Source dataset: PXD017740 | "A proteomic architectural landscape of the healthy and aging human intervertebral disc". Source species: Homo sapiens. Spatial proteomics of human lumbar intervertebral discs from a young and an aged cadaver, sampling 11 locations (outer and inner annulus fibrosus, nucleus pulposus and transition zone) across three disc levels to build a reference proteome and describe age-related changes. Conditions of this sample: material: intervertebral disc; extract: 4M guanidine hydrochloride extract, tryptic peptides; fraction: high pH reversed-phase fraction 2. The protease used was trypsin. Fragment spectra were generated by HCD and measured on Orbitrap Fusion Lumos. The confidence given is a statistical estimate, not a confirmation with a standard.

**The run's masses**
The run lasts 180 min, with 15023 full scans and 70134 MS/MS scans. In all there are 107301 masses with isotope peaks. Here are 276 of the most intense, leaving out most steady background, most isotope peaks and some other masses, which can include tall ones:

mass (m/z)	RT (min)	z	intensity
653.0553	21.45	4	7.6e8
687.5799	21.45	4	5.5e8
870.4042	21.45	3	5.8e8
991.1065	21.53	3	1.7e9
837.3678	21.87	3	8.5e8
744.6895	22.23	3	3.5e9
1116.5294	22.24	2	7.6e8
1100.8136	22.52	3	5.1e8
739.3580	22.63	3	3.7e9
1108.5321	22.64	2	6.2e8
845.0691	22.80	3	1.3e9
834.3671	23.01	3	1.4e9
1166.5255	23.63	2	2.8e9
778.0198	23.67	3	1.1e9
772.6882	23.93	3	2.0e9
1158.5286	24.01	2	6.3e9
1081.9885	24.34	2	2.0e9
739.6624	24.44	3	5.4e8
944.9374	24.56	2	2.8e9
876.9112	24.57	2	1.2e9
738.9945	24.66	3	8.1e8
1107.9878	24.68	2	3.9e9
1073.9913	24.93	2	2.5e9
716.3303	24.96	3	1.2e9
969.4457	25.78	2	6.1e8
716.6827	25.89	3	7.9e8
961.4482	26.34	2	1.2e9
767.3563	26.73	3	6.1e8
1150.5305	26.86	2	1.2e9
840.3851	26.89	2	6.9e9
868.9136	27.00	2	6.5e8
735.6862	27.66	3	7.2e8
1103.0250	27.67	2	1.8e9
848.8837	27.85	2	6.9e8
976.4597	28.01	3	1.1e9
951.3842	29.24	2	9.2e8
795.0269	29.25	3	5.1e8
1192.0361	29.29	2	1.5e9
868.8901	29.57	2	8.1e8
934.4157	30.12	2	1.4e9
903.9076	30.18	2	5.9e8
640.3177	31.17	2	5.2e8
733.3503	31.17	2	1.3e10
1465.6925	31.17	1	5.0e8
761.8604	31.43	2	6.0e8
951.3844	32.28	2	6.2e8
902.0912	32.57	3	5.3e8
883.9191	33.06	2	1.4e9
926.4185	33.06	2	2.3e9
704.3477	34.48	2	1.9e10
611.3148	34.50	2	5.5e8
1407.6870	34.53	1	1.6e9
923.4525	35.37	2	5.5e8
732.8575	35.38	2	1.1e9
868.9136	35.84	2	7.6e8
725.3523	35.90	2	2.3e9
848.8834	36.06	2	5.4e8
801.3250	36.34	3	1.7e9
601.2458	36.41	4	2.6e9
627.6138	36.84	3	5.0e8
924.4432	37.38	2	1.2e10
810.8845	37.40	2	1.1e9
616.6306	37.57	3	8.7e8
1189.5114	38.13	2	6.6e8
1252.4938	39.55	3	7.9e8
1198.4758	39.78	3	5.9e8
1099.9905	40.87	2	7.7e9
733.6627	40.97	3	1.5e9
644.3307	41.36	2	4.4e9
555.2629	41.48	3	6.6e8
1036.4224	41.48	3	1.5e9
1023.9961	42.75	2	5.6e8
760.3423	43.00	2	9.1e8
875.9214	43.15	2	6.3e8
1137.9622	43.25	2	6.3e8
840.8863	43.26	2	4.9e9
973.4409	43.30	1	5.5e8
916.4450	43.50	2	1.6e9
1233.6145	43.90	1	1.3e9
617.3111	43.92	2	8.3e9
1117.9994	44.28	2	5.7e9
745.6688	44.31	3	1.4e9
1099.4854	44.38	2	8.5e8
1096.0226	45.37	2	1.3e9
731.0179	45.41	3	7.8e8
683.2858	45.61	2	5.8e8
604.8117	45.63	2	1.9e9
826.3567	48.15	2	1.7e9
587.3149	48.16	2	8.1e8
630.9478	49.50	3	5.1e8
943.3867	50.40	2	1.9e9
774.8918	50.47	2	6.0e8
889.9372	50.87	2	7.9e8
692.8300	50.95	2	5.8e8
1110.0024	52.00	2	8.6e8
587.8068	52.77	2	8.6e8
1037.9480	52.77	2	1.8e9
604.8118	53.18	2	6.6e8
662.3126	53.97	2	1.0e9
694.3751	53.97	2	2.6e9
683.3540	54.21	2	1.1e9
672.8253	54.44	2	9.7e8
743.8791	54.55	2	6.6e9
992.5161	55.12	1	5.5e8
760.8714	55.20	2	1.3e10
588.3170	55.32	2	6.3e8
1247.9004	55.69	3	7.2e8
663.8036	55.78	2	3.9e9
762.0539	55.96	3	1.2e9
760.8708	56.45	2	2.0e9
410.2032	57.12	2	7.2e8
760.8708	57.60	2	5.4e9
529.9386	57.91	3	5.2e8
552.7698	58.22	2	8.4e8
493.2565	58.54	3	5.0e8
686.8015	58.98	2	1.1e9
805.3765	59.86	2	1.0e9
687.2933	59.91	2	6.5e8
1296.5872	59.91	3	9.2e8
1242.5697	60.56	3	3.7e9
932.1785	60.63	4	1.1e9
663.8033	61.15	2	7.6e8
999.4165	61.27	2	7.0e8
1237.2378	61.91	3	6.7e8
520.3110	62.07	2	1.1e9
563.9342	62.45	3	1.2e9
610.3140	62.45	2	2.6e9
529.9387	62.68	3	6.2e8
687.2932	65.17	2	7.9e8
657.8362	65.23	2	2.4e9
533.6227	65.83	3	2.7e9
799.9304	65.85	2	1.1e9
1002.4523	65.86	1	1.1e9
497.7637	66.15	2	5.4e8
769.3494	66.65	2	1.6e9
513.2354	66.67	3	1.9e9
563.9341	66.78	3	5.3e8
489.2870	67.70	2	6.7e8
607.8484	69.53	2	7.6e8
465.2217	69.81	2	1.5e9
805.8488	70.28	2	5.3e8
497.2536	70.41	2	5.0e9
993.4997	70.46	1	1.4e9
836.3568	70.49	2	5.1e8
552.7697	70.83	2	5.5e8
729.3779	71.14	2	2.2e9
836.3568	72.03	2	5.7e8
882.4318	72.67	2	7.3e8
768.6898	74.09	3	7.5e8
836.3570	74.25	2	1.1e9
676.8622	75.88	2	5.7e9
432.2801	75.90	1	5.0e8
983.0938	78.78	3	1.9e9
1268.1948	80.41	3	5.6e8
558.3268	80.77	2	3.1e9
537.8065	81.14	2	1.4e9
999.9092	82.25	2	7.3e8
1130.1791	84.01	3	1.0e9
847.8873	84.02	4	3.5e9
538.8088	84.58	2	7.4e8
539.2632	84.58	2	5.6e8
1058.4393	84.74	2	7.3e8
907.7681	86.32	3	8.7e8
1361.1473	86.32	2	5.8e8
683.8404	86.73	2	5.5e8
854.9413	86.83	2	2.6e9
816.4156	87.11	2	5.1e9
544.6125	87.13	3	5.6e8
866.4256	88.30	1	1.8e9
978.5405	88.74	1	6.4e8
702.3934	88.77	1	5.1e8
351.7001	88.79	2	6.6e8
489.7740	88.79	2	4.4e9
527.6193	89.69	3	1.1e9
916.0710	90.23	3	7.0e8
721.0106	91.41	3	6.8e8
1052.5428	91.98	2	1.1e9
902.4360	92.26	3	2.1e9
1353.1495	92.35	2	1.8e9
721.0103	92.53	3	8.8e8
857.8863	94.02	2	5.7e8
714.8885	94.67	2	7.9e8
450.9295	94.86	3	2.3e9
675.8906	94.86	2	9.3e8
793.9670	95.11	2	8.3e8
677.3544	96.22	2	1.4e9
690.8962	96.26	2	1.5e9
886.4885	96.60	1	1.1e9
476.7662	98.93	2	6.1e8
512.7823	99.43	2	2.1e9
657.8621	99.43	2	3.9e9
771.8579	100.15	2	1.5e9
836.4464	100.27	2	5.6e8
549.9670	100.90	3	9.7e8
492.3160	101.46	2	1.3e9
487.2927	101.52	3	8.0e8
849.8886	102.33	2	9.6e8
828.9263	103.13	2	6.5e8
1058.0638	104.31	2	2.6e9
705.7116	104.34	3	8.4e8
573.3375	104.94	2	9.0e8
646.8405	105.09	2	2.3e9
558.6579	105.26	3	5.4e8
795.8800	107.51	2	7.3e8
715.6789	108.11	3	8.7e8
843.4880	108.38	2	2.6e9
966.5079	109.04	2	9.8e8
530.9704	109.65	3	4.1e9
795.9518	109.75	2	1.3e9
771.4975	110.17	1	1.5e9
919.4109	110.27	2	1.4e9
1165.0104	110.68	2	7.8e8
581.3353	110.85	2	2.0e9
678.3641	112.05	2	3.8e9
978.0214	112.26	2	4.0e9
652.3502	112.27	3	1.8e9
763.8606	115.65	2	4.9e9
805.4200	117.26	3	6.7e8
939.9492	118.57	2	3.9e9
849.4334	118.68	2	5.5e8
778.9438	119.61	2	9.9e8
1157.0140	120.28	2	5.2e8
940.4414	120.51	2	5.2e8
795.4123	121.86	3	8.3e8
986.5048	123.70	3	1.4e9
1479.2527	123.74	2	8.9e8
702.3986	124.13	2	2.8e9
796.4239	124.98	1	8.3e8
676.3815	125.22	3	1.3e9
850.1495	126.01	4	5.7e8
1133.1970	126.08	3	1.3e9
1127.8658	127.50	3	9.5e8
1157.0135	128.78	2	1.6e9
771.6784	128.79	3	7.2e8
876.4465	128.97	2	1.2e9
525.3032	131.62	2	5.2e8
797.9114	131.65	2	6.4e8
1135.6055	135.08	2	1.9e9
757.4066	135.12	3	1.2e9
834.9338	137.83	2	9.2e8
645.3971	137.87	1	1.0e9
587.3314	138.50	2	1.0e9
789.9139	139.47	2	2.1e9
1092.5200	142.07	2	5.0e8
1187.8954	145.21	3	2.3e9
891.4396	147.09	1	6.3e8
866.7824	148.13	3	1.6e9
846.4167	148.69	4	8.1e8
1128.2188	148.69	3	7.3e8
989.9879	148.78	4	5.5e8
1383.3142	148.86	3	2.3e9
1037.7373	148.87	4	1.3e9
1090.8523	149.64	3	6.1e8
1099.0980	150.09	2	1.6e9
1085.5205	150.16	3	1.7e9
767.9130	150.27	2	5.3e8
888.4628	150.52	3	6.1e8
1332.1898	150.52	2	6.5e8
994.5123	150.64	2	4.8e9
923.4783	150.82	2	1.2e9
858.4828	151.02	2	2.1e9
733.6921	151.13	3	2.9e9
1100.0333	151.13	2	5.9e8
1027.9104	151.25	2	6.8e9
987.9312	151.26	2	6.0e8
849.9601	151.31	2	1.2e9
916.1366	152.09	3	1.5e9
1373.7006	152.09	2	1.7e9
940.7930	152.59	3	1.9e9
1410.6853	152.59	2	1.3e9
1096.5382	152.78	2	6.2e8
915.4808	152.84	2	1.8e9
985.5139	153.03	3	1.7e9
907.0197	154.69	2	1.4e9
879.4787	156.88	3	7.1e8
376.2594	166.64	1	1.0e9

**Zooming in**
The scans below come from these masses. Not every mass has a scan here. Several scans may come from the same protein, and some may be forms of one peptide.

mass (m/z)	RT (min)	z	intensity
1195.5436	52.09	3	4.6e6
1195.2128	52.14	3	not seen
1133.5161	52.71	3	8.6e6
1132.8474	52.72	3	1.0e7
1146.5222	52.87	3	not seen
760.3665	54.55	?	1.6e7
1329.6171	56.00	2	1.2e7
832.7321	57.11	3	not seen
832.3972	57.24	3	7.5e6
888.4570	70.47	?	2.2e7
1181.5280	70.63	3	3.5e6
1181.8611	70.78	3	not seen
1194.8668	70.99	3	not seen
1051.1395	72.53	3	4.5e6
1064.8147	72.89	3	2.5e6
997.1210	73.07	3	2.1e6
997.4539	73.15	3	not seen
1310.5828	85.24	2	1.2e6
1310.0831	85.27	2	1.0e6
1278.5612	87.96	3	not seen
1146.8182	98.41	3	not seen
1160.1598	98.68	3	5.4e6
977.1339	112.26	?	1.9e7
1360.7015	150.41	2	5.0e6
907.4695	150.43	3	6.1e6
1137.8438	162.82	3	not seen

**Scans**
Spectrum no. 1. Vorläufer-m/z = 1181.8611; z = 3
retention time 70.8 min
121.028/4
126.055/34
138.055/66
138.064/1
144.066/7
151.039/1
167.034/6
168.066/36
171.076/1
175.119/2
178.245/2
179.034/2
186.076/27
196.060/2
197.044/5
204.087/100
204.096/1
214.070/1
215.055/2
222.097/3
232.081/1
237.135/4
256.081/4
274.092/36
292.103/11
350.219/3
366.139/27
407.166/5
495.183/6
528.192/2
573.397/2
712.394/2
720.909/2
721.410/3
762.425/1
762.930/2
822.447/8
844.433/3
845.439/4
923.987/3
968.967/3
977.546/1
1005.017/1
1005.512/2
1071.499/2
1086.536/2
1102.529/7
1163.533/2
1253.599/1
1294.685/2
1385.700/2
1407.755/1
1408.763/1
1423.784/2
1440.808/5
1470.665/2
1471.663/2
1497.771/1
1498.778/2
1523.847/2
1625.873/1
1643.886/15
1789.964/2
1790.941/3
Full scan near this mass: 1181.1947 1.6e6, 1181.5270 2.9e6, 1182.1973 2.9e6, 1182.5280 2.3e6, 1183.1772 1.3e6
Marked peaks:
573.40 y5
977.55 y9
237.14 b2
350.22 b3
138.06 oxonium HexNAc fragment
144.07 oxonium HexNAc fragment
168.07 oxonium HexNAc-2H2O
186.08 oxonium HexNAc-H2O
204.09 oxonium HexNAc
274.09 oxonium NeuAc-H2O
292.10 oxonium NeuAc
366.14 oxonium HexHexNAc
528.19 oxonium Hex2HexNAc
720.91 Y0++
822.45 Y1++
923.99 Y2++
1005.02 Y3++
1440.81 Y0
1643.89 Y1
721.41 Y0++ 13C
1005.51 Y3++ 13C
Proposed sequence: VHIN(HexNAc5Hex4Fuc1NeuAc1)TTSDSILLK via the M+2 peak
Confidence: 90%

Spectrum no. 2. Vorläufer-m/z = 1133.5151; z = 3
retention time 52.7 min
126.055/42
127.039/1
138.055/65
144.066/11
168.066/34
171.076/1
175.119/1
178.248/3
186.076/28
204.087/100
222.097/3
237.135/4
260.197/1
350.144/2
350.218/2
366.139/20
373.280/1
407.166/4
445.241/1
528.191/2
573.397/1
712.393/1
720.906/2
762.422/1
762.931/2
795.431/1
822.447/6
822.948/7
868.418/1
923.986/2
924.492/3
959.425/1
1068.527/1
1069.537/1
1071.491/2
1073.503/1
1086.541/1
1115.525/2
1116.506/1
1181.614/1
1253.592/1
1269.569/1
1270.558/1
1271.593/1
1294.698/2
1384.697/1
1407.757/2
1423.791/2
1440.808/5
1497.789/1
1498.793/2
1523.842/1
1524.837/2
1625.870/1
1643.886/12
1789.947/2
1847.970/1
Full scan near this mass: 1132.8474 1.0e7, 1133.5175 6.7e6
Marked peaks:
260.20 y2
373.28 y3
573.40 y5
237.14 b2
350.22 b3
868.42 b8
1068.53 b10
1181.61 b11
1294.70 b12
138.06 oxonium HexNAc fragment
144.07 oxonium HexNAc fragment
168.07 oxonium HexNAc-2H2O
186.08 oxonium HexNAc-H2O
204.09 oxonium HexNAc
366.14 oxonium HexHexNAc
528.19 oxonium Hex2HexNAc
720.91 Y0++
822.45 Y1++
923.99 Y2++
1440.81 Y0
1643.89 Y1
1789.95 Y1+Fuc
822.95 Y1++ 13C
924.49 Y2++ 13C
1069.54 b10 13C
Proposed sequence: VHINTTSDSILLK, glycosylated (about 1956 Da of glycan, composition uncertain), taking the precursor as the M+2 isotope peak
Confidence: 90%

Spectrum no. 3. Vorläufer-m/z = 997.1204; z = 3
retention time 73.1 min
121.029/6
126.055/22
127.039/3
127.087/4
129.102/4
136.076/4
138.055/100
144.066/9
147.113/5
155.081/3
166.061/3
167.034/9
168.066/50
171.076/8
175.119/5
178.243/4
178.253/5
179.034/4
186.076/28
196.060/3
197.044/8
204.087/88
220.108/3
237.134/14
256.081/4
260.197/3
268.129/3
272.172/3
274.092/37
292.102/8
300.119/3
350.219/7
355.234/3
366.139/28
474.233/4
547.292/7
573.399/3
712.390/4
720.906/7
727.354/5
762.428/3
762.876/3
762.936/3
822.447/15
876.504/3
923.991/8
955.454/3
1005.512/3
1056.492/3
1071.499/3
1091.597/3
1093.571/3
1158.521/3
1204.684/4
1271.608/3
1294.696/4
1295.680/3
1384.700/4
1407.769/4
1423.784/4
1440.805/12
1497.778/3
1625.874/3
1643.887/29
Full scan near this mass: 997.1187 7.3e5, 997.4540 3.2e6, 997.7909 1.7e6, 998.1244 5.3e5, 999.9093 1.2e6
Marked peaks:
147.11 y1
260.20 y2
573.40 y5
876.50 y8
1091.60 y10
1204.68 y11
237.13 b2
350.22 b3
955.45 b9
1294.70 b12
129.10 y1-H2O
138.06 oxonium HexNAc fragment
144.07 oxonium HexNAc fragment
168.07 oxonium HexNAc-2H2O
186.08 oxonium HexNAc-H2O
204.09 oxonium HexNAc
274.09 oxonium NeuAc-H2O
292.10 oxonium NeuAc
366.14 oxonium HexHexNAc
720.91 Y0++
822.45 Y1++
923.99 Y2++
1440.81 Y0
1643.89 Y1
Proposed sequence: VHIN(HexNAc3Hex4NeuAc1)TTSDSILLK
Confidence: 90%

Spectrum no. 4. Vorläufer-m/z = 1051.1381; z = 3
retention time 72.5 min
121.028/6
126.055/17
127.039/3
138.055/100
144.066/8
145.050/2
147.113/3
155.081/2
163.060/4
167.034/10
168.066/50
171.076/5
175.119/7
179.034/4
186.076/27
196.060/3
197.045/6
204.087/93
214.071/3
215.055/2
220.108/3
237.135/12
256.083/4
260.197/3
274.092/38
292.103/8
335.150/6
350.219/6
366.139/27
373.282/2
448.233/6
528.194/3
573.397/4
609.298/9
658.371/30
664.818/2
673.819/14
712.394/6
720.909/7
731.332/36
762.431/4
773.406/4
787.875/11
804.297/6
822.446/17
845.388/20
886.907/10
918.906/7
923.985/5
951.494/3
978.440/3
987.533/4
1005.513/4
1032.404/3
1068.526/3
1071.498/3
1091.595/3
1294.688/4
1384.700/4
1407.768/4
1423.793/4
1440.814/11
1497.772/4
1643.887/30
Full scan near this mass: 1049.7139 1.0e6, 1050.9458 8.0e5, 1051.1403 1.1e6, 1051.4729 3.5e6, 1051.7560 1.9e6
Marked peaks:
147.11 y1
260.20 y2
373.28 y3
573.40 y5
1091.60 y10
237.14 b2
350.22 b3
1068.53 b10
138.06 oxonium HexNAc fragment
144.07 oxonium HexNAc fragment
168.07 oxonium HexNAc-2H2O
186.08 oxonium HexNAc-H2O
204.09 oxonium HexNAc
274.09 oxonium NeuAc-H2O
292.10 oxonium NeuAc
366.14 oxonium HexHexNAc
528.19 oxonium Hex2HexNAc
720.91 Y0++
822.45 Y1++
923.99 Y2++
1440.81 Y0
1643.89 Y1
Proposed sequence: VHIN(HexNAc3Hex5NeuAc1)TTSDSILLK
Confidence: 90%

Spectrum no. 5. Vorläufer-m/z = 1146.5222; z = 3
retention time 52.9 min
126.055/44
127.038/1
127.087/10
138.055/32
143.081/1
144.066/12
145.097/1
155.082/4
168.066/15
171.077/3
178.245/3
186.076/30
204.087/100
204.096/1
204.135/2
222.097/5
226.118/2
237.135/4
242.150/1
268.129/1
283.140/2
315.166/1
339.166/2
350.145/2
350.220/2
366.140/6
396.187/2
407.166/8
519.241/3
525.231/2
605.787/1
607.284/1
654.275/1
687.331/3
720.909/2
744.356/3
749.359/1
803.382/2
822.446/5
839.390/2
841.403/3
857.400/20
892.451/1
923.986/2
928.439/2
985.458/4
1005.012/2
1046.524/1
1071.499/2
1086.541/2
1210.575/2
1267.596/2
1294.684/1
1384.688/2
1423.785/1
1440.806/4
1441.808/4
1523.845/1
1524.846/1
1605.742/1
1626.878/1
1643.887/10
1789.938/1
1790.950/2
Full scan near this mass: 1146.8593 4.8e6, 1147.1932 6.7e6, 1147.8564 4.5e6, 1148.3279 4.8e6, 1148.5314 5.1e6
Marked peaks:
237.14 b2
350.22 b3
1294.68 b12
138.06 oxonium HexNAc fragment
144.07 oxonium HexNAc fragment
168.07 oxonium HexNAc-2H2O
186.08 oxonium HexNAc-H2O
204.09 oxonium HexNAc
366.14 oxonium HexHexNAc
720.91 Y0++
822.45 Y1++
923.99 Y2++
1005.01 Y3++
1440.81 Y0
1643.89 Y1
1789.94 Y1+Fuc
1441.81 Y0 13C
1790.95 Y1+Fuc 13C
Proposed sequence: VHINTTSDSILLK, glycosylated (about 1997 Da of glycan, composition uncertain)
Confidence: 90%

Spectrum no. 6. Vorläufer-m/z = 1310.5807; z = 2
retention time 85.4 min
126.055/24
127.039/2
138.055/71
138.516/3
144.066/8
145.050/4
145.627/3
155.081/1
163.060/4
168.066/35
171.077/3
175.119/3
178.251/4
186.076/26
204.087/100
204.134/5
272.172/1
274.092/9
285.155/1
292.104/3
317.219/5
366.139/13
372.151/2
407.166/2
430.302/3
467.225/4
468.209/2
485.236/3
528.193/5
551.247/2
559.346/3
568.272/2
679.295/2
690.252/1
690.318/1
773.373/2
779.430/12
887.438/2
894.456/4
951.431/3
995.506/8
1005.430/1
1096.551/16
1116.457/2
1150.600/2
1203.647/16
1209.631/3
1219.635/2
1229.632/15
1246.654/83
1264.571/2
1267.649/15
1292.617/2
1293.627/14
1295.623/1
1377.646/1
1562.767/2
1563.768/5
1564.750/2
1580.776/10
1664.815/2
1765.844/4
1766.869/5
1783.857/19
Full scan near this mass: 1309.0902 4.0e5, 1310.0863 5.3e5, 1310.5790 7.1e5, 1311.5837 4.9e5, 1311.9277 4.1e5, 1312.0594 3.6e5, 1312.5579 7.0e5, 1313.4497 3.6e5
Marked peaks:
204.13 y2
317.22 y3
430.30 y4
559.35 y5
779.43 y7
894.46 y8
995.51 y9
1096.55 y10
1209.63 y11
372.15 b4
485.24 b5
1264.57 b12
1377.65 b13
467.23 b5-H2O
468.21 b5-NH3
568.27 b6-H2O
138.06 oxonium HexNAc fragment
144.07 oxonium HexNAc fragment
168.07 oxonium HexNAc-2H2O
186.08 oxonium HexNAc-H2O
204.09 oxonium HexNAc
366.14 oxonium HexHexNAc
528.19 oxonium Hex2HexNAc
1580.78 Y0
1783.86 Y1
285.16 internal GNI
Proposed sequence: EAGNITTDGYEILGK plus an N-glycan near 1038 Da; its composition is open, taking the precursor as the M+1 isotope peak
Confidence: 90%

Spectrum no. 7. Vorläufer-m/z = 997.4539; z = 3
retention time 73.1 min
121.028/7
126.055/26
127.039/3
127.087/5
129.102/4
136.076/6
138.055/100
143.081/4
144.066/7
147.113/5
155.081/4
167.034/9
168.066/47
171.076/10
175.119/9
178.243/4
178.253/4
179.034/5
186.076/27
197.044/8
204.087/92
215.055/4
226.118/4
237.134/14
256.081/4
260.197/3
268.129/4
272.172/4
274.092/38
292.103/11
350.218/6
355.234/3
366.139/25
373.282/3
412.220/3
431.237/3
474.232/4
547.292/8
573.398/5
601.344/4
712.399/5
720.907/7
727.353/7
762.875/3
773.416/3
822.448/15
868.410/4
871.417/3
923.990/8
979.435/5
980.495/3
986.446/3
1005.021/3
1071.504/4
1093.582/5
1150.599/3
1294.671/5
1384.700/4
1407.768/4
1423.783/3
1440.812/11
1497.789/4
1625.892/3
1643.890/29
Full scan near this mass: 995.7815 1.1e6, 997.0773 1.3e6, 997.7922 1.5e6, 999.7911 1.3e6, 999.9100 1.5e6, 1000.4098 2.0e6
Marked peaks:
147.11 y1
260.20 y2
373.28 y3
573.40 y5
237.13 b2
350.22 b3
868.41 b8
129.10 y1-H2O
547.29 b5-H2O
138.06 oxonium HexNAc fragment
144.07 oxonium HexNAc fragment
168.07 oxonium HexNAc-2H2O
186.08 oxonium HexNAc-H2O
204.09 oxonium HexNAc
274.09 oxonium NeuAc-H2O
292.10 oxonium NeuAc
366.14 oxonium HexHexNAc
720.91 Y0++
822.45 Y1++
923.99 Y2++
1005.02 Y3++
1440.81 Y0
1643.89 Y1
Proposed sequence: VHIN(HexNAc3Hex4NeuAc1)TTSDSILLK via the M+1 peak
Confidence: 90%

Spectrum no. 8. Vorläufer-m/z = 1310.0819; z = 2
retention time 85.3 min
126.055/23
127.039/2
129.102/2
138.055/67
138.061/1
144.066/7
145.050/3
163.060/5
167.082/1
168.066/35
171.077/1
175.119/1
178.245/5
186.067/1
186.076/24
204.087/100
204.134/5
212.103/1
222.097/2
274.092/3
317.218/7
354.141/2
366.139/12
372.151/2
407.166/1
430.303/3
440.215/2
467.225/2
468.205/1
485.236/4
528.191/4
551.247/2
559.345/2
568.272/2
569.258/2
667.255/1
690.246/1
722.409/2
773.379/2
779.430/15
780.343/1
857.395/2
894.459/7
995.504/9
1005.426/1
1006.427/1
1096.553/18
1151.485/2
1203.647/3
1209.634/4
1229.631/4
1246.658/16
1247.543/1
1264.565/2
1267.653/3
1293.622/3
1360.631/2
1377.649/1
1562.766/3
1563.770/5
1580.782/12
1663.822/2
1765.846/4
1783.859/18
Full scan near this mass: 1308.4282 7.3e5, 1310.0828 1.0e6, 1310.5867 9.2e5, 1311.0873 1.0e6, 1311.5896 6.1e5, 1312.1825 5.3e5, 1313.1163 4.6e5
Marked peaks:
204.13 y2
317.22 y3
430.30 y4
559.35 y5
722.41 y6
779.43 y7
894.46 y8
995.50 y9
1096.55 y10
1209.63 y11
372.15 b4
485.24 b5
1151.49 b11
1264.57 b12
1377.65 b13
129.10 y1-H2O
354.14 b4-H2O
467.23 b5-H2O
468.21 b5-NH3
568.27 b6-H2O
569.26 b6-NH3
1247.54 b12-NH3
1360.63 b13-NH3
138.06 oxonium HexNAc fragment
144.07 oxonium HexNAc fragment
168.07 oxonium HexNAc-2H2O
186.08 oxonium HexNAc-H2O
204.09 oxonium HexNAc
366.14 oxonium HexHexNAc
528.19 oxonium Hex2HexNAc
1580.78 Y0
1783.86 Y1
Proposed sequence: EAGNITTDGYEILGK carrying about 1038 Da of N-glycan of unsettled composition
Confidence: 90%

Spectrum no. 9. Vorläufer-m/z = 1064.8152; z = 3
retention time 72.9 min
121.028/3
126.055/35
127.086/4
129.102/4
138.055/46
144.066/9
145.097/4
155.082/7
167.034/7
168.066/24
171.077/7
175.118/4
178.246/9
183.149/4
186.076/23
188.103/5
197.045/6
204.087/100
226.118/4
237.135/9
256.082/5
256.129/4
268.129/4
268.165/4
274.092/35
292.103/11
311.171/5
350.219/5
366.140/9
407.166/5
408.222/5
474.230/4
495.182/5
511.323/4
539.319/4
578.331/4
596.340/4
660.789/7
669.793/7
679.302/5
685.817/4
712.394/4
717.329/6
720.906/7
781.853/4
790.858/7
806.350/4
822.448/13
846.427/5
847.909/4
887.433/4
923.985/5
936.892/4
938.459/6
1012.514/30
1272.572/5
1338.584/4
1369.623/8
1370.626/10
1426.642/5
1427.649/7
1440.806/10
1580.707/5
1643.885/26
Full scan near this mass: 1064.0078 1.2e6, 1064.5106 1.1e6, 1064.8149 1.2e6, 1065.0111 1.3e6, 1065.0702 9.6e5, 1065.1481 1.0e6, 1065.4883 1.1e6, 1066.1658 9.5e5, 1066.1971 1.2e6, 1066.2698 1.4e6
Marked peaks: -
Proposed sequence: unknown

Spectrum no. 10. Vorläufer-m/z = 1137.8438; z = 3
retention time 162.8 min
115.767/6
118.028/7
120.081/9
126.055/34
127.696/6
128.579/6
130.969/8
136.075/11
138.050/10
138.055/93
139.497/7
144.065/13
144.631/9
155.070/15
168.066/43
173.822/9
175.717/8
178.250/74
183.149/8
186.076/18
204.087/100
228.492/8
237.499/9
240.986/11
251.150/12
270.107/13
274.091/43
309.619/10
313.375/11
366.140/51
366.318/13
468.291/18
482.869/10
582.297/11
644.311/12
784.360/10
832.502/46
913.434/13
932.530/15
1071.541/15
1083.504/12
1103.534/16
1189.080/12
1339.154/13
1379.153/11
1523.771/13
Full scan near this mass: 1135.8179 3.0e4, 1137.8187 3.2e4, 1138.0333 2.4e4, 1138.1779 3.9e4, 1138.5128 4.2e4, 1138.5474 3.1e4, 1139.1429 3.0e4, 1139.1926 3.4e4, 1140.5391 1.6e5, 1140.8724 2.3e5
Marked peaks: -
Proposed sequence: unknown

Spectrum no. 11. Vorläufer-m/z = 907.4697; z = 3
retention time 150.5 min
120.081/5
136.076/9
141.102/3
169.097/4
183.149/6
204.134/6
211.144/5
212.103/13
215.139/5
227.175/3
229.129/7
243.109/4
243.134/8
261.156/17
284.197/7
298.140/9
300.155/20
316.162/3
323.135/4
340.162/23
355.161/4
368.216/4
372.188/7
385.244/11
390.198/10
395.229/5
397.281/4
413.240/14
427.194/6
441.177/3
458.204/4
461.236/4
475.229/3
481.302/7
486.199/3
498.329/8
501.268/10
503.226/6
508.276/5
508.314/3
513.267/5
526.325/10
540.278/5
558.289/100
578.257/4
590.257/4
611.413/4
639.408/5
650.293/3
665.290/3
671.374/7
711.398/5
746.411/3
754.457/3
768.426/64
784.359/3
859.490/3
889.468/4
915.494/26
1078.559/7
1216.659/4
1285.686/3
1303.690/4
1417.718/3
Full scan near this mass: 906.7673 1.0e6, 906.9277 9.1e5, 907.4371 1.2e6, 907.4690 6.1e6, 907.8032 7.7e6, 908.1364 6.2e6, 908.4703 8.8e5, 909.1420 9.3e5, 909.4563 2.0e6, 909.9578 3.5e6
Marked peaks:
204.13 y1
261.16 y2
390.20 y3
461.24 y4
558.29 y5
671.37 y6
768.43 y7
915.49 y8
1078.56 y9
1417.72 y12
243.13 b2
300.16 b3
413.24 b4
526.33 b5
639.41 b6
859.49 b8
1216.66 b12
1303.69 b13
372.19 y3-H2O
540.28 y5-H2O
395.23 b4-H2O
508.31 b5-H2O
1285.69 b13-H2O
215.14 a2
385.24 a4
498.33 a5
611.41 a6
141.10 internal PA-CO
169.10 internal PA
183.15 internal PL-CO
211.14 internal PL
212.10 internal PN
227.18 internal LL
243.11 internal NQ
284.20 internal GLL
298.14 internal PAE
340.16 internal PNQ
355.16 internal PAEG
397.28 internal GLLL
427.19 internal SPNQ
503.23 internal PNQY
508.28 internal PLPAE
650.29 internal PNQYF
120.08 F immonium
136.08 Y immonium
Proposed sequence: LEGLLLGYGSNVSPNQYFPLPAEGK(cam)
Confidence: 60%
Not ruled out: LEGLLLGYGSNVSPNQYFPLPAE(cam)GK 10%; other 30%
The doubt is over which residue is modified.

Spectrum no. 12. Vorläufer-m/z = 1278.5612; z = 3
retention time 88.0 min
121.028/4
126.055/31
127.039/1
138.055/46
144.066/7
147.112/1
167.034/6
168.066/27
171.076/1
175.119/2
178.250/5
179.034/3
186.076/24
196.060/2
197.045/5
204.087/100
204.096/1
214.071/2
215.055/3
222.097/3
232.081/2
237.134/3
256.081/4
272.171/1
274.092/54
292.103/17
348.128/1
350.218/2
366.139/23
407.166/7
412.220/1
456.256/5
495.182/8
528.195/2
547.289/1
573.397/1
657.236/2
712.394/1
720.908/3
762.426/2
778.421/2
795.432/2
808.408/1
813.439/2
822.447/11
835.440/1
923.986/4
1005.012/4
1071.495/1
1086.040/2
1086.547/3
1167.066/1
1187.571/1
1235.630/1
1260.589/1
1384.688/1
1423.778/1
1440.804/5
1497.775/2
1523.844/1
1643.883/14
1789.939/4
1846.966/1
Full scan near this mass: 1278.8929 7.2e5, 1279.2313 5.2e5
Marked peaks:
147.11 y1
573.40 y5
237.13 b2
350.22 b3
547.29 b5-H2O
138.06 oxonium HexNAc fragment
144.07 oxonium HexNAc fragment
168.07 oxonium HexNAc-2H2O
186.08 oxonium HexNAc-H2O
204.09 oxonium HexNAc
274.09 oxonium NeuAc-H2O
292.10 oxonium NeuAc
366.14 oxonium HexHexNAc
528.20 oxonium Hex2HexNAc
657.24 oxonium HexHexNAcNeuAc
720.91 Y0++
822.45 Y1++
923.99 Y2++
1005.01 Y3++
1086.04 Y4++
1167.07 Y5++
1440.80 Y0
1643.88 Y1
1789.94 Y1+Fuc
1846.97 Y2
1086.55 Y4++ 13C
Proposed sequence: VHIN(HexNAc5Hex4Fuc1NeuAc2)TTSDSILLK via the M+1 peak
Confidence: 90%

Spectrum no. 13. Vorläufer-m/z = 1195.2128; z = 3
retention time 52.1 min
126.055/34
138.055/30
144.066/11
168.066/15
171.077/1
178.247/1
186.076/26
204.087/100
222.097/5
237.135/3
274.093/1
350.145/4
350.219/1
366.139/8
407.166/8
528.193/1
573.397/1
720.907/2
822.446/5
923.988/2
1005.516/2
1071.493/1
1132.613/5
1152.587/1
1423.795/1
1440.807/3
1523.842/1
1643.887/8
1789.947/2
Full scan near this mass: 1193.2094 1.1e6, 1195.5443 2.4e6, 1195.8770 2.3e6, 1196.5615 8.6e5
Marked peaks:
573.40 y5
237.14 b2
350.22 b3
138.06 oxonium HexNAc fragment
144.07 oxonium HexNAc fragment
168.07 oxonium HexNAc-2H2O
186.08 oxonium HexNAc-H2O
204.09 oxonium HexNAc
366.14 oxonium HexHexNAc
528.19 oxonium Hex2HexNAc
720.91 Y0++
822.45 Y1++
923.99 Y2++
1440.81 Y0
1643.89 Y1
1789.95 Y1+Fuc
Proposed sequence: VHINTTSDSILLK with an N-glycan of about 2143 Da, composition not settled
Confidence: 90%

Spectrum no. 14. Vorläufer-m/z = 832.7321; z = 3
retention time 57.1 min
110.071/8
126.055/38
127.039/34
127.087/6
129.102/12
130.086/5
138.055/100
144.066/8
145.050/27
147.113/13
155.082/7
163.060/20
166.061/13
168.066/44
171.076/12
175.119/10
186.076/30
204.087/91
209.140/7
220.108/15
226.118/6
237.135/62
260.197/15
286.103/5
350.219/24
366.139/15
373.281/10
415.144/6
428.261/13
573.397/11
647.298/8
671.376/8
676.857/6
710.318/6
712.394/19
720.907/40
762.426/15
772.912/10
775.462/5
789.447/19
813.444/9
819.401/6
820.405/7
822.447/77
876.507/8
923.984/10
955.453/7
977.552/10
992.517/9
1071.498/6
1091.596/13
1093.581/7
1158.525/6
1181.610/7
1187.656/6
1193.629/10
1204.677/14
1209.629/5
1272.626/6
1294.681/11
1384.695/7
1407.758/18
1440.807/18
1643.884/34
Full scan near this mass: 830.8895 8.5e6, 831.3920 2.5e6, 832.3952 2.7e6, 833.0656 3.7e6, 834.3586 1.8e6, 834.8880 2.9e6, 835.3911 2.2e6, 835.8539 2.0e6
Marked peaks:
147.11 y1
260.20 y2
373.28 y3
573.40 y5
775.46 y7
876.51 y8
977.55 y9
1091.60 y10
1204.68 y11
671.38 y12++
237.14 b2
350.22 b3
955.45 b9
1181.61 b11
129.10 y1-H2O
130.09 y1-NH3
1187.66 y11-NH3
209.14 a2
138.06 oxonium HexNAc fragment
144.07 oxonium HexNAc fragment
168.07 oxonium HexNAc-2H2O
186.08 oxonium HexNAc-H2O
204.09 oxonium HexNAc
366.14 oxonium HexHexNAc
720.91 Y0++
822.45 Y1++
923.98 Y2++
1440.81 Y0
1643.88 Y1
110.07 H immonium
Proposed sequence: VHIN(HexNAc2Hex4)TTSDSILLK via the M+1 peak
Confidence: 90%

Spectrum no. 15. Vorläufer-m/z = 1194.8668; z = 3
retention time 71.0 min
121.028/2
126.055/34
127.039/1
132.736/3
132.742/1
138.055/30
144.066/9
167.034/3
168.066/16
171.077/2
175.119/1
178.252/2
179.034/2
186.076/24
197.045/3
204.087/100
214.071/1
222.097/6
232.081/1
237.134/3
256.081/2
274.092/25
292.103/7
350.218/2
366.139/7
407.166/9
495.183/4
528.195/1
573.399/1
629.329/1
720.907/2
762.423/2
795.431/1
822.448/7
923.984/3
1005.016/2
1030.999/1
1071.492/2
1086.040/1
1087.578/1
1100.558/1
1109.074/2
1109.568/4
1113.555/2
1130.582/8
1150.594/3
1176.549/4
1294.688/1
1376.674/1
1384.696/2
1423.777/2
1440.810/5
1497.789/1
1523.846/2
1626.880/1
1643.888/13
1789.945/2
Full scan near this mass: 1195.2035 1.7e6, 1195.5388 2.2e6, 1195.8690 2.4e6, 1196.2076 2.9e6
Marked peaks:
573.40 y5
237.13 b2
350.22 b3
1294.69 b12
138.06 oxonium HexNAc fragment
144.07 oxonium HexNAc fragment
168.07 oxonium HexNAc-2H2O
186.08 oxonium HexNAc-H2O
204.09 oxonium HexNAc
274.09 oxonium NeuAc-H2O
292.10 oxonium NeuAc
366.14 oxonium HexHexNAc
528.20 oxonium Hex2HexNAc
720.91 Y0++
822.45 Y1++
923.98 Y2++
1005.02 Y3++
1086.04 Y4++
1440.81 Y0
1643.89 Y1
1789.95 Y1+Fuc
Proposed sequence: VHIN(HexNAc6Hex3Fuc1NeuAc1)TTSDSILLK
Confidence: 90%

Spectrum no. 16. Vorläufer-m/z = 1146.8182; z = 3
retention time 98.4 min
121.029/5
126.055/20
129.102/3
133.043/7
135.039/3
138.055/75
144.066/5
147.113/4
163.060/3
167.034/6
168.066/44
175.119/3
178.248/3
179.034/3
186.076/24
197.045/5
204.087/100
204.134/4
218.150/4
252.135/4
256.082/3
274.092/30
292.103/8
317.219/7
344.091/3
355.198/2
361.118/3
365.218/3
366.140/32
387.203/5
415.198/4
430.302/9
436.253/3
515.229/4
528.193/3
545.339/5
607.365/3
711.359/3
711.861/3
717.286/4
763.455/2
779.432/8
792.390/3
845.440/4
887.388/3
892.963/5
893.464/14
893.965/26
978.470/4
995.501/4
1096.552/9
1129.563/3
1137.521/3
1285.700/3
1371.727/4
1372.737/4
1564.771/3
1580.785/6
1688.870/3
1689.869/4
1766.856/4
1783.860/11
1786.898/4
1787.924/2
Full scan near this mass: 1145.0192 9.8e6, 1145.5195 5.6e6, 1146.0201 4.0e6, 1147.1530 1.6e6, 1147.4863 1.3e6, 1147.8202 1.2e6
Marked peaks:
147.11 y1
204.13 y2
317.22 y3
430.30 y4
779.43 y7
995.50 y9
1096.55 y10
129.10 y1-H2O
978.47 y9-NH3
138.06 oxonium HexNAc fragment
144.07 oxonium HexNAc fragment
168.07 oxonium HexNAc-2H2O
186.08 oxonium HexNAc-H2O
204.09 oxonium HexNAc
366.14 oxonium HexHexNAc
528.19 oxonium Hex2HexNAc
1580.79 Y0
1783.86 Y1
Proposed sequence: EAGNITTDGYEILGK plus an N-glycan near 1858 Da; its composition is open
Confidence: 90%

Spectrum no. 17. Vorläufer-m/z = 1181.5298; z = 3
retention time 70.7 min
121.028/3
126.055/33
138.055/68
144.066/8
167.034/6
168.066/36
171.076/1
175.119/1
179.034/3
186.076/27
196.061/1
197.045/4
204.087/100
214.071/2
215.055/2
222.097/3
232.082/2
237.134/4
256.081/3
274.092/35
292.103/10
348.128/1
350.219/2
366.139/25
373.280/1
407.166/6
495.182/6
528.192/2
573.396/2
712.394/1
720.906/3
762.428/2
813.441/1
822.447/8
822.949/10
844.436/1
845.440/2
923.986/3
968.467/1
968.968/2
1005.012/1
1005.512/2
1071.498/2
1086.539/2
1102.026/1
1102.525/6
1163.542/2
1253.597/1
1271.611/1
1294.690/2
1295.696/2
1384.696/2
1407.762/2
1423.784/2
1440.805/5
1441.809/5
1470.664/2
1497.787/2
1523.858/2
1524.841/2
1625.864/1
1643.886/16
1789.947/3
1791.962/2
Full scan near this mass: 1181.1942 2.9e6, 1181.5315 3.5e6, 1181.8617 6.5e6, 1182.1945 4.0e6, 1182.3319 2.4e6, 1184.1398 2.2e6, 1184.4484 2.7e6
Marked peaks:
373.28 y3
573.40 y5
237.13 b2
350.22 b3
1294.69 b12
138.06 oxonium HexNAc fragment
144.07 oxonium HexNAc fragment
168.07 oxonium HexNAc-2H2O
186.08 oxonium HexNAc-H2O
204.09 oxonium HexNAc
274.09 oxonium NeuAc-H2O
292.10 oxonium NeuAc
366.14 oxonium HexHexNAc
528.19 oxonium Hex2HexNAc
720.91 Y0++
822.45 Y1++
923.99 Y2++
1005.01 Y3++
1440.81 Y0
1643.89 Y1
1789.95 Y1+Fuc
822.95 Y1++ 13C
1005.51 Y3++ 13C
1295.70 b12 13C
1441.81 Y0 13C
Proposed sequence: VHIN(HexNAc5Hex4Fuc1NeuAc1)TTSDSILLK via the M+1 peak
Confidence: 90%

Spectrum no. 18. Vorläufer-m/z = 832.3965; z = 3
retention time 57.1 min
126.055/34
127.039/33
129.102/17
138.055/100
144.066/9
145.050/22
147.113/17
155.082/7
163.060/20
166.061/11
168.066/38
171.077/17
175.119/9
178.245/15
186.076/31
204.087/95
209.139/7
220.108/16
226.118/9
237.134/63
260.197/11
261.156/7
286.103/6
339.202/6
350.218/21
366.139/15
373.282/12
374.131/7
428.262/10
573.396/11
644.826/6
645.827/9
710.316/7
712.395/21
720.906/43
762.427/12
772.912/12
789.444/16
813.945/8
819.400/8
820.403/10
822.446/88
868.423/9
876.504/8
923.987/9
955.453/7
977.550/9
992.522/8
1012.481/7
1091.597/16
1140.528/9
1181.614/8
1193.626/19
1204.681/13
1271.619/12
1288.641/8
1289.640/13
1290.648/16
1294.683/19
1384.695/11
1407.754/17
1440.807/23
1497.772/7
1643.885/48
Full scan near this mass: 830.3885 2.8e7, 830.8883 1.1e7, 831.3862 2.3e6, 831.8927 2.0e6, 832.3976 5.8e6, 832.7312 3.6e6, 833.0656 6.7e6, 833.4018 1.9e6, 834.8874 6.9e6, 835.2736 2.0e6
Marked peaks:
147.11 y1
260.20 y2
373.28 y3
573.40 y5
876.50 y8
977.55 y9
1091.60 y10
1204.68 y11
237.13 b2
350.22 b3
868.42 b8
955.45 b9
1181.61 b11
129.10 y1-H2O
209.14 a2
138.06 oxonium HexNAc fragment
144.07 oxonium HexNAc fragment
168.07 oxonium HexNAc-2H2O
186.08 oxonium HexNAc-H2O
204.09 oxonium HexNAc
366.14 oxonium HexHexNAc
720.91 Y0++
822.45 Y1++
923.99 Y2++
1440.81 Y0
1643.89 Y1
Proposed sequence: VHIN(HexNAc2Hex4)TTSDSILLK
Confidence: 90%

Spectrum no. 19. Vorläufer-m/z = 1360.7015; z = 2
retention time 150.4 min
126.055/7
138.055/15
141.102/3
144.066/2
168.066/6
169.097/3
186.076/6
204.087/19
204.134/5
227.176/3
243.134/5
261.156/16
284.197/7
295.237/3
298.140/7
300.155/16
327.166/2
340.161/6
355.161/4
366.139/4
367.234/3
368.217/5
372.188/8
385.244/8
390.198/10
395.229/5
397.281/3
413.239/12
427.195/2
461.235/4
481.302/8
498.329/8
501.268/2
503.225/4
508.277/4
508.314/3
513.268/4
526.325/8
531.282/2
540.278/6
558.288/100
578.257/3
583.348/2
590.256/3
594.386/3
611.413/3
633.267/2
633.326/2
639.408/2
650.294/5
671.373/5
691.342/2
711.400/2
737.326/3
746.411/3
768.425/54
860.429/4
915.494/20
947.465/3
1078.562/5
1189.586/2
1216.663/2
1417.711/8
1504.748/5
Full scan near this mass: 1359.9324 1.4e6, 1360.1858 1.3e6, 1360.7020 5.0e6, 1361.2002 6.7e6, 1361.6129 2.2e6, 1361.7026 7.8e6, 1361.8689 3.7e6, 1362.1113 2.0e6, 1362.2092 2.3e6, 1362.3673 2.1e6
Marked peaks:
204.13 y1
261.16 y2
390.20 y3
461.24 y4
558.29 y5
671.37 y6
768.43 y7
915.49 y8
1078.56 y9
1417.71 y12
1504.75 y13
243.13 b2
300.16 b3
413.24 b4
526.33 b5
639.41 b6
1216.66 b12
372.19 y3-H2O
540.28 y5-H2O
1189.59 y10-NH3
395.23 b4-H2O
508.31 b5-H2O
385.24 a4
498.33 a5
611.41 a6
141.10 internal PA-CO
169.10 internal PA
227.18 internal LL
284.20 internal GLL
298.14 internal PAE
340.16 internal PNQ
355.16 internal PAEG
397.28 internal GLLL
427.20 internal SPNQ
503.23 internal PNQY
508.28 internal PLPAE
650.29 internal PNQYF
Proposed sequence: LEGLLLGYGSNVSPNQYFPLPAEGK(cam)
Confidence: 60%
Not ruled out: LEGLLLGYGSNVSPNQYFPLPAE(cam)GK 15%; other 25%
The doubt is over which residue is modified.

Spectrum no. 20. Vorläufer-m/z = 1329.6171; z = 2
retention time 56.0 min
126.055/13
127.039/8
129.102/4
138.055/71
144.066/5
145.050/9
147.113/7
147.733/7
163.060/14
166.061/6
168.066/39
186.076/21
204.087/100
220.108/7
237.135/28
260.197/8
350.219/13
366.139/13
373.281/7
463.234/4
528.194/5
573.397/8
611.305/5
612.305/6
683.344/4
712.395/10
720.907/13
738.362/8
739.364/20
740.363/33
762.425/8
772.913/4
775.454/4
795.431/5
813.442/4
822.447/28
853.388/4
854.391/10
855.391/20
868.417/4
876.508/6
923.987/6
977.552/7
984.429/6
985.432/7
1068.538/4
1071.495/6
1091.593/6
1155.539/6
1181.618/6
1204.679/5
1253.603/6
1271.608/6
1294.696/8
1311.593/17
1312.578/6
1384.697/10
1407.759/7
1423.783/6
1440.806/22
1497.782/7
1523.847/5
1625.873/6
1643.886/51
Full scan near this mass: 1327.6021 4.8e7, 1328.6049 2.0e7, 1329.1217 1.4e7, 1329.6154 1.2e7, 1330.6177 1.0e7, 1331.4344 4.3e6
Marked peaks:
147.11 y1
260.20 y2
373.28 y3
573.40 y5
775.45 y7
876.51 y8
977.55 y9
1091.59 y10
1204.68 y11
237.14 b2
350.22 b3
868.42 b8
1068.54 b10
1181.62 b11
1294.70 b12
129.10 y1-H2O
138.06 oxonium HexNAc fragment
144.07 oxonium HexNAc fragment
168.07 oxonium HexNAc-2H2O
186.08 oxonium HexNAc-H2O
204.09 oxonium HexNAc
366.14 oxonium HexHexNAc
528.19 oxonium Hex2HexNAc
720.91 Y0++
822.45 Y1++
923.99 Y2++
1440.81 Y0
1643.89 Y1
Proposed sequence: VHIN(HexNAc2Hex5)TTSDSILLK via the M+1 peak
Confidence: 90%

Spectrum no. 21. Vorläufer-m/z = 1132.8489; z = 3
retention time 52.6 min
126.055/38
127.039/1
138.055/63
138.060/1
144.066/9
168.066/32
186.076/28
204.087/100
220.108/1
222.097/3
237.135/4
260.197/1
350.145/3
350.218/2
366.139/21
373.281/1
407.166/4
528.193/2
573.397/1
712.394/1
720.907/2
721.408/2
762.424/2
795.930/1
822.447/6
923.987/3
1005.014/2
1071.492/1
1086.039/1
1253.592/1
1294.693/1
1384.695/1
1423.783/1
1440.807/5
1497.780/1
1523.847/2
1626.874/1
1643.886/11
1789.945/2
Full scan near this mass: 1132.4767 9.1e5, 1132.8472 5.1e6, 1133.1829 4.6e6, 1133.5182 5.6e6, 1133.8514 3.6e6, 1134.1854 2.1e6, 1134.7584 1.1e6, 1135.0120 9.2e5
Marked peaks:
260.20 y2
373.28 y3
573.40 y5
237.14 b2
350.22 b3
1294.69 b12
138.06 oxonium HexNAc fragment
144.07 oxonium HexNAc fragment
168.07 oxonium HexNAc-2H2O
186.08 oxonium HexNAc-H2O
204.09 oxonium HexNAc
366.14 oxonium HexHexNAc
528.19 oxonium Hex2HexNAc
720.91 Y0++
822.45 Y1++
923.99 Y2++
1005.01 Y3++
1086.04 Y4++
1440.81 Y0
1643.89 Y1
1789.95 Y1+Fuc
721.41 Y0++ 13C
Proposed sequence: VHINTTSDSILLK with an N-glycan of about 1956 Da, composition not settled
Confidence: 90%

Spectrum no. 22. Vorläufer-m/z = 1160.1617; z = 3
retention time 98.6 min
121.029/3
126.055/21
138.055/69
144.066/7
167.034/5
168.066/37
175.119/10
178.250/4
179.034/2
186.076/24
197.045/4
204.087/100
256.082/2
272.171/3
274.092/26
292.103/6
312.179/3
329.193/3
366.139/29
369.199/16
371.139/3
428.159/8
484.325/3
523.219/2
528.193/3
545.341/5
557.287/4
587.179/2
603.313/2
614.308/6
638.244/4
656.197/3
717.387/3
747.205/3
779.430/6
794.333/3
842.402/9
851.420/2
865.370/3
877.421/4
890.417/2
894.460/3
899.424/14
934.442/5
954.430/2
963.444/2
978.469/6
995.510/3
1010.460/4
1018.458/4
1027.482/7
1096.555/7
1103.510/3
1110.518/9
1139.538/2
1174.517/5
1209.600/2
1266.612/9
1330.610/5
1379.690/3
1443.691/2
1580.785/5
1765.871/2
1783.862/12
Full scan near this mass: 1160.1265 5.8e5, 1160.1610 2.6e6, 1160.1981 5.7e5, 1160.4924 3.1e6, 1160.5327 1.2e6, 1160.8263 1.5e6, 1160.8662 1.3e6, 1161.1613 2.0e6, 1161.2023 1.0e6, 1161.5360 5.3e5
Marked peaks:
779.43 y7
894.46 y8
995.51 y9
1096.56 y10
877.42 y8-NH3
978.47 y9-NH3
138.06 oxonium HexNAc fragment
144.07 oxonium HexNAc fragment
168.07 oxonium HexNAc-2H2O
186.08 oxonium HexNAc-H2O
204.09 oxonium HexNAc
274.09 oxonium NeuAc-H2O
292.10 oxonium NeuAc
366.14 oxonium HexHexNAc
528.19 oxonium Hex2HexNAc
1580.79 Y0
1783.86 Y1
Proposed sequence: EAGNITTDGYEILGK with an N-glycan of about 1898 Da, composition not settled
Confidence: 90%

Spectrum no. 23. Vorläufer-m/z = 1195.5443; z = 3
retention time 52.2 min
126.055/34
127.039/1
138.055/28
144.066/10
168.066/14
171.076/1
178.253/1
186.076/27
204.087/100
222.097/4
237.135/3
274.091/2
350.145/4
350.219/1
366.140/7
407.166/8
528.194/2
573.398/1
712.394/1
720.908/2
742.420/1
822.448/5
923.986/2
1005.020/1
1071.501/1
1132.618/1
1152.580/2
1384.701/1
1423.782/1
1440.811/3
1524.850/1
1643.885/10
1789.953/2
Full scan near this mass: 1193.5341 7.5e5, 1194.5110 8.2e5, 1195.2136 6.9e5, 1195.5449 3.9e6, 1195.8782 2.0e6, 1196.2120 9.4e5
Marked peaks:
573.40 y5
237.14 b2
350.22 b3
138.06 oxonium HexNAc fragment
144.07 oxonium HexNAc fragment
168.07 oxonium HexNAc-2H2O
186.08 oxonium HexNAc-H2O
204.09 oxonium HexNAc
366.14 oxonium HexHexNAc
528.19 oxonium Hex2HexNAc
720.91 Y0++
822.45 Y1++
923.99 Y2++
1005.02 Y3++
1440.81 Y0
1643.89 Y1
1789.95 Y1+Fuc
Proposed sequence: VHINTTSDSILLK, glycosylated (about 2143 Da of glycan, composition uncertain), taking the precursor as the M+1 isotope peak
Confidence: 90%

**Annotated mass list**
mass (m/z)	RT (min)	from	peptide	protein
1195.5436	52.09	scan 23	VHINTTSDSILLK plus an N-glycan near 2143 Da; its composition is open, taking the precursor as the M+1 isotope peak	ABI3BP
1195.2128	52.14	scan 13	VHINTTSDSILLK, glycosylated (about 2143 Da of glycan, composition uncertain)	ABI3BP
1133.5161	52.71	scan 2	VHINTTSDSILLK with an N-glycan of about 1956 Da, composition not settled, taking the precursor as the M+2 isotope peak	ABI3BP
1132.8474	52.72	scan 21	VHINTTSDSILLK, glycosylated (about 1956 Da of glycan, composition uncertain)	ABI3BP
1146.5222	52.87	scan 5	VHINTTSDSILLK plus an N-glycan near 1997 Da; its composition is open	ABI3BP
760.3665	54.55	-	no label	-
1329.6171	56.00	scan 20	VHIN(HexNAc2Hex5)TTSDSILLK via the M+1 peak	ABI3BP
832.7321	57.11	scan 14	VHIN(HexNAc2Hex4)TTSDSILLK via the M+1 peak	ABI3BP
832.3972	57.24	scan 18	VHIN(HexNAc2Hex4)TTSDSILLK	ABI3BP
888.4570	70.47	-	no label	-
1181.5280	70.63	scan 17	VHIN(HexNAc5Hex4Fuc1NeuAc1)TTSDSILLK via the M+1 peak	ABI3BP
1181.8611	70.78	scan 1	VHIN(HexNAc5Hex4Fuc1NeuAc1)TTSDSILLK via the M+2 peak	ABI3BP
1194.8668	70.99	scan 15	VHIN(HexNAc6Hex3Fuc1NeuAc1)TTSDSILLK	ABI3BP
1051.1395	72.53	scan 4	VHIN(HexNAc3Hex5NeuAc1)TTSDSILLK	ABI3BP
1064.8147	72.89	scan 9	no label	-
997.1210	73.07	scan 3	VHIN(HexNAc3Hex4NeuAc1)TTSDSILLK	ABI3BP
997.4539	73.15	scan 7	VHIN(HexNAc3Hex4NeuAc1)TTSDSILLK via the M+1 peak	ABI3BP
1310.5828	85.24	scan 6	EAGNITTDGYEILGK with an N-glycan of about 1038 Da, composition not settled, taking the precursor as the M+1 isotope peak	COL12A1
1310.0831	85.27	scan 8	EAGNITTDGYEILGK plus an N-glycan near 1038 Da; its composition is open	COL12A1
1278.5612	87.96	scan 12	VHIN(HexNAc5Hex4Fuc1NeuAc2)TTSDSILLK via the M+1 peak	ABI3BP
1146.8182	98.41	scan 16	EAGNITTDGYEILGK carrying about 1858 Da of N-glycan of unsettled composition	COL12A1
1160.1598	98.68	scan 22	EAGNITTDGYEILGK, glycosylated (about 1898 Da of glycan, composition uncertain)	COL12A1
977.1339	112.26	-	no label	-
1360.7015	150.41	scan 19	LEGLLLGYGSNVSPNQYFPLPAEGK(cam) (uncertain)	ABI3BP, if the peptide is right
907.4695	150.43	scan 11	LEGLLLGYGSNVSPNQYFPLPAEGK(cam) (uncertain)	ABI3BP, if the peptide is right
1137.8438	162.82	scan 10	no label	-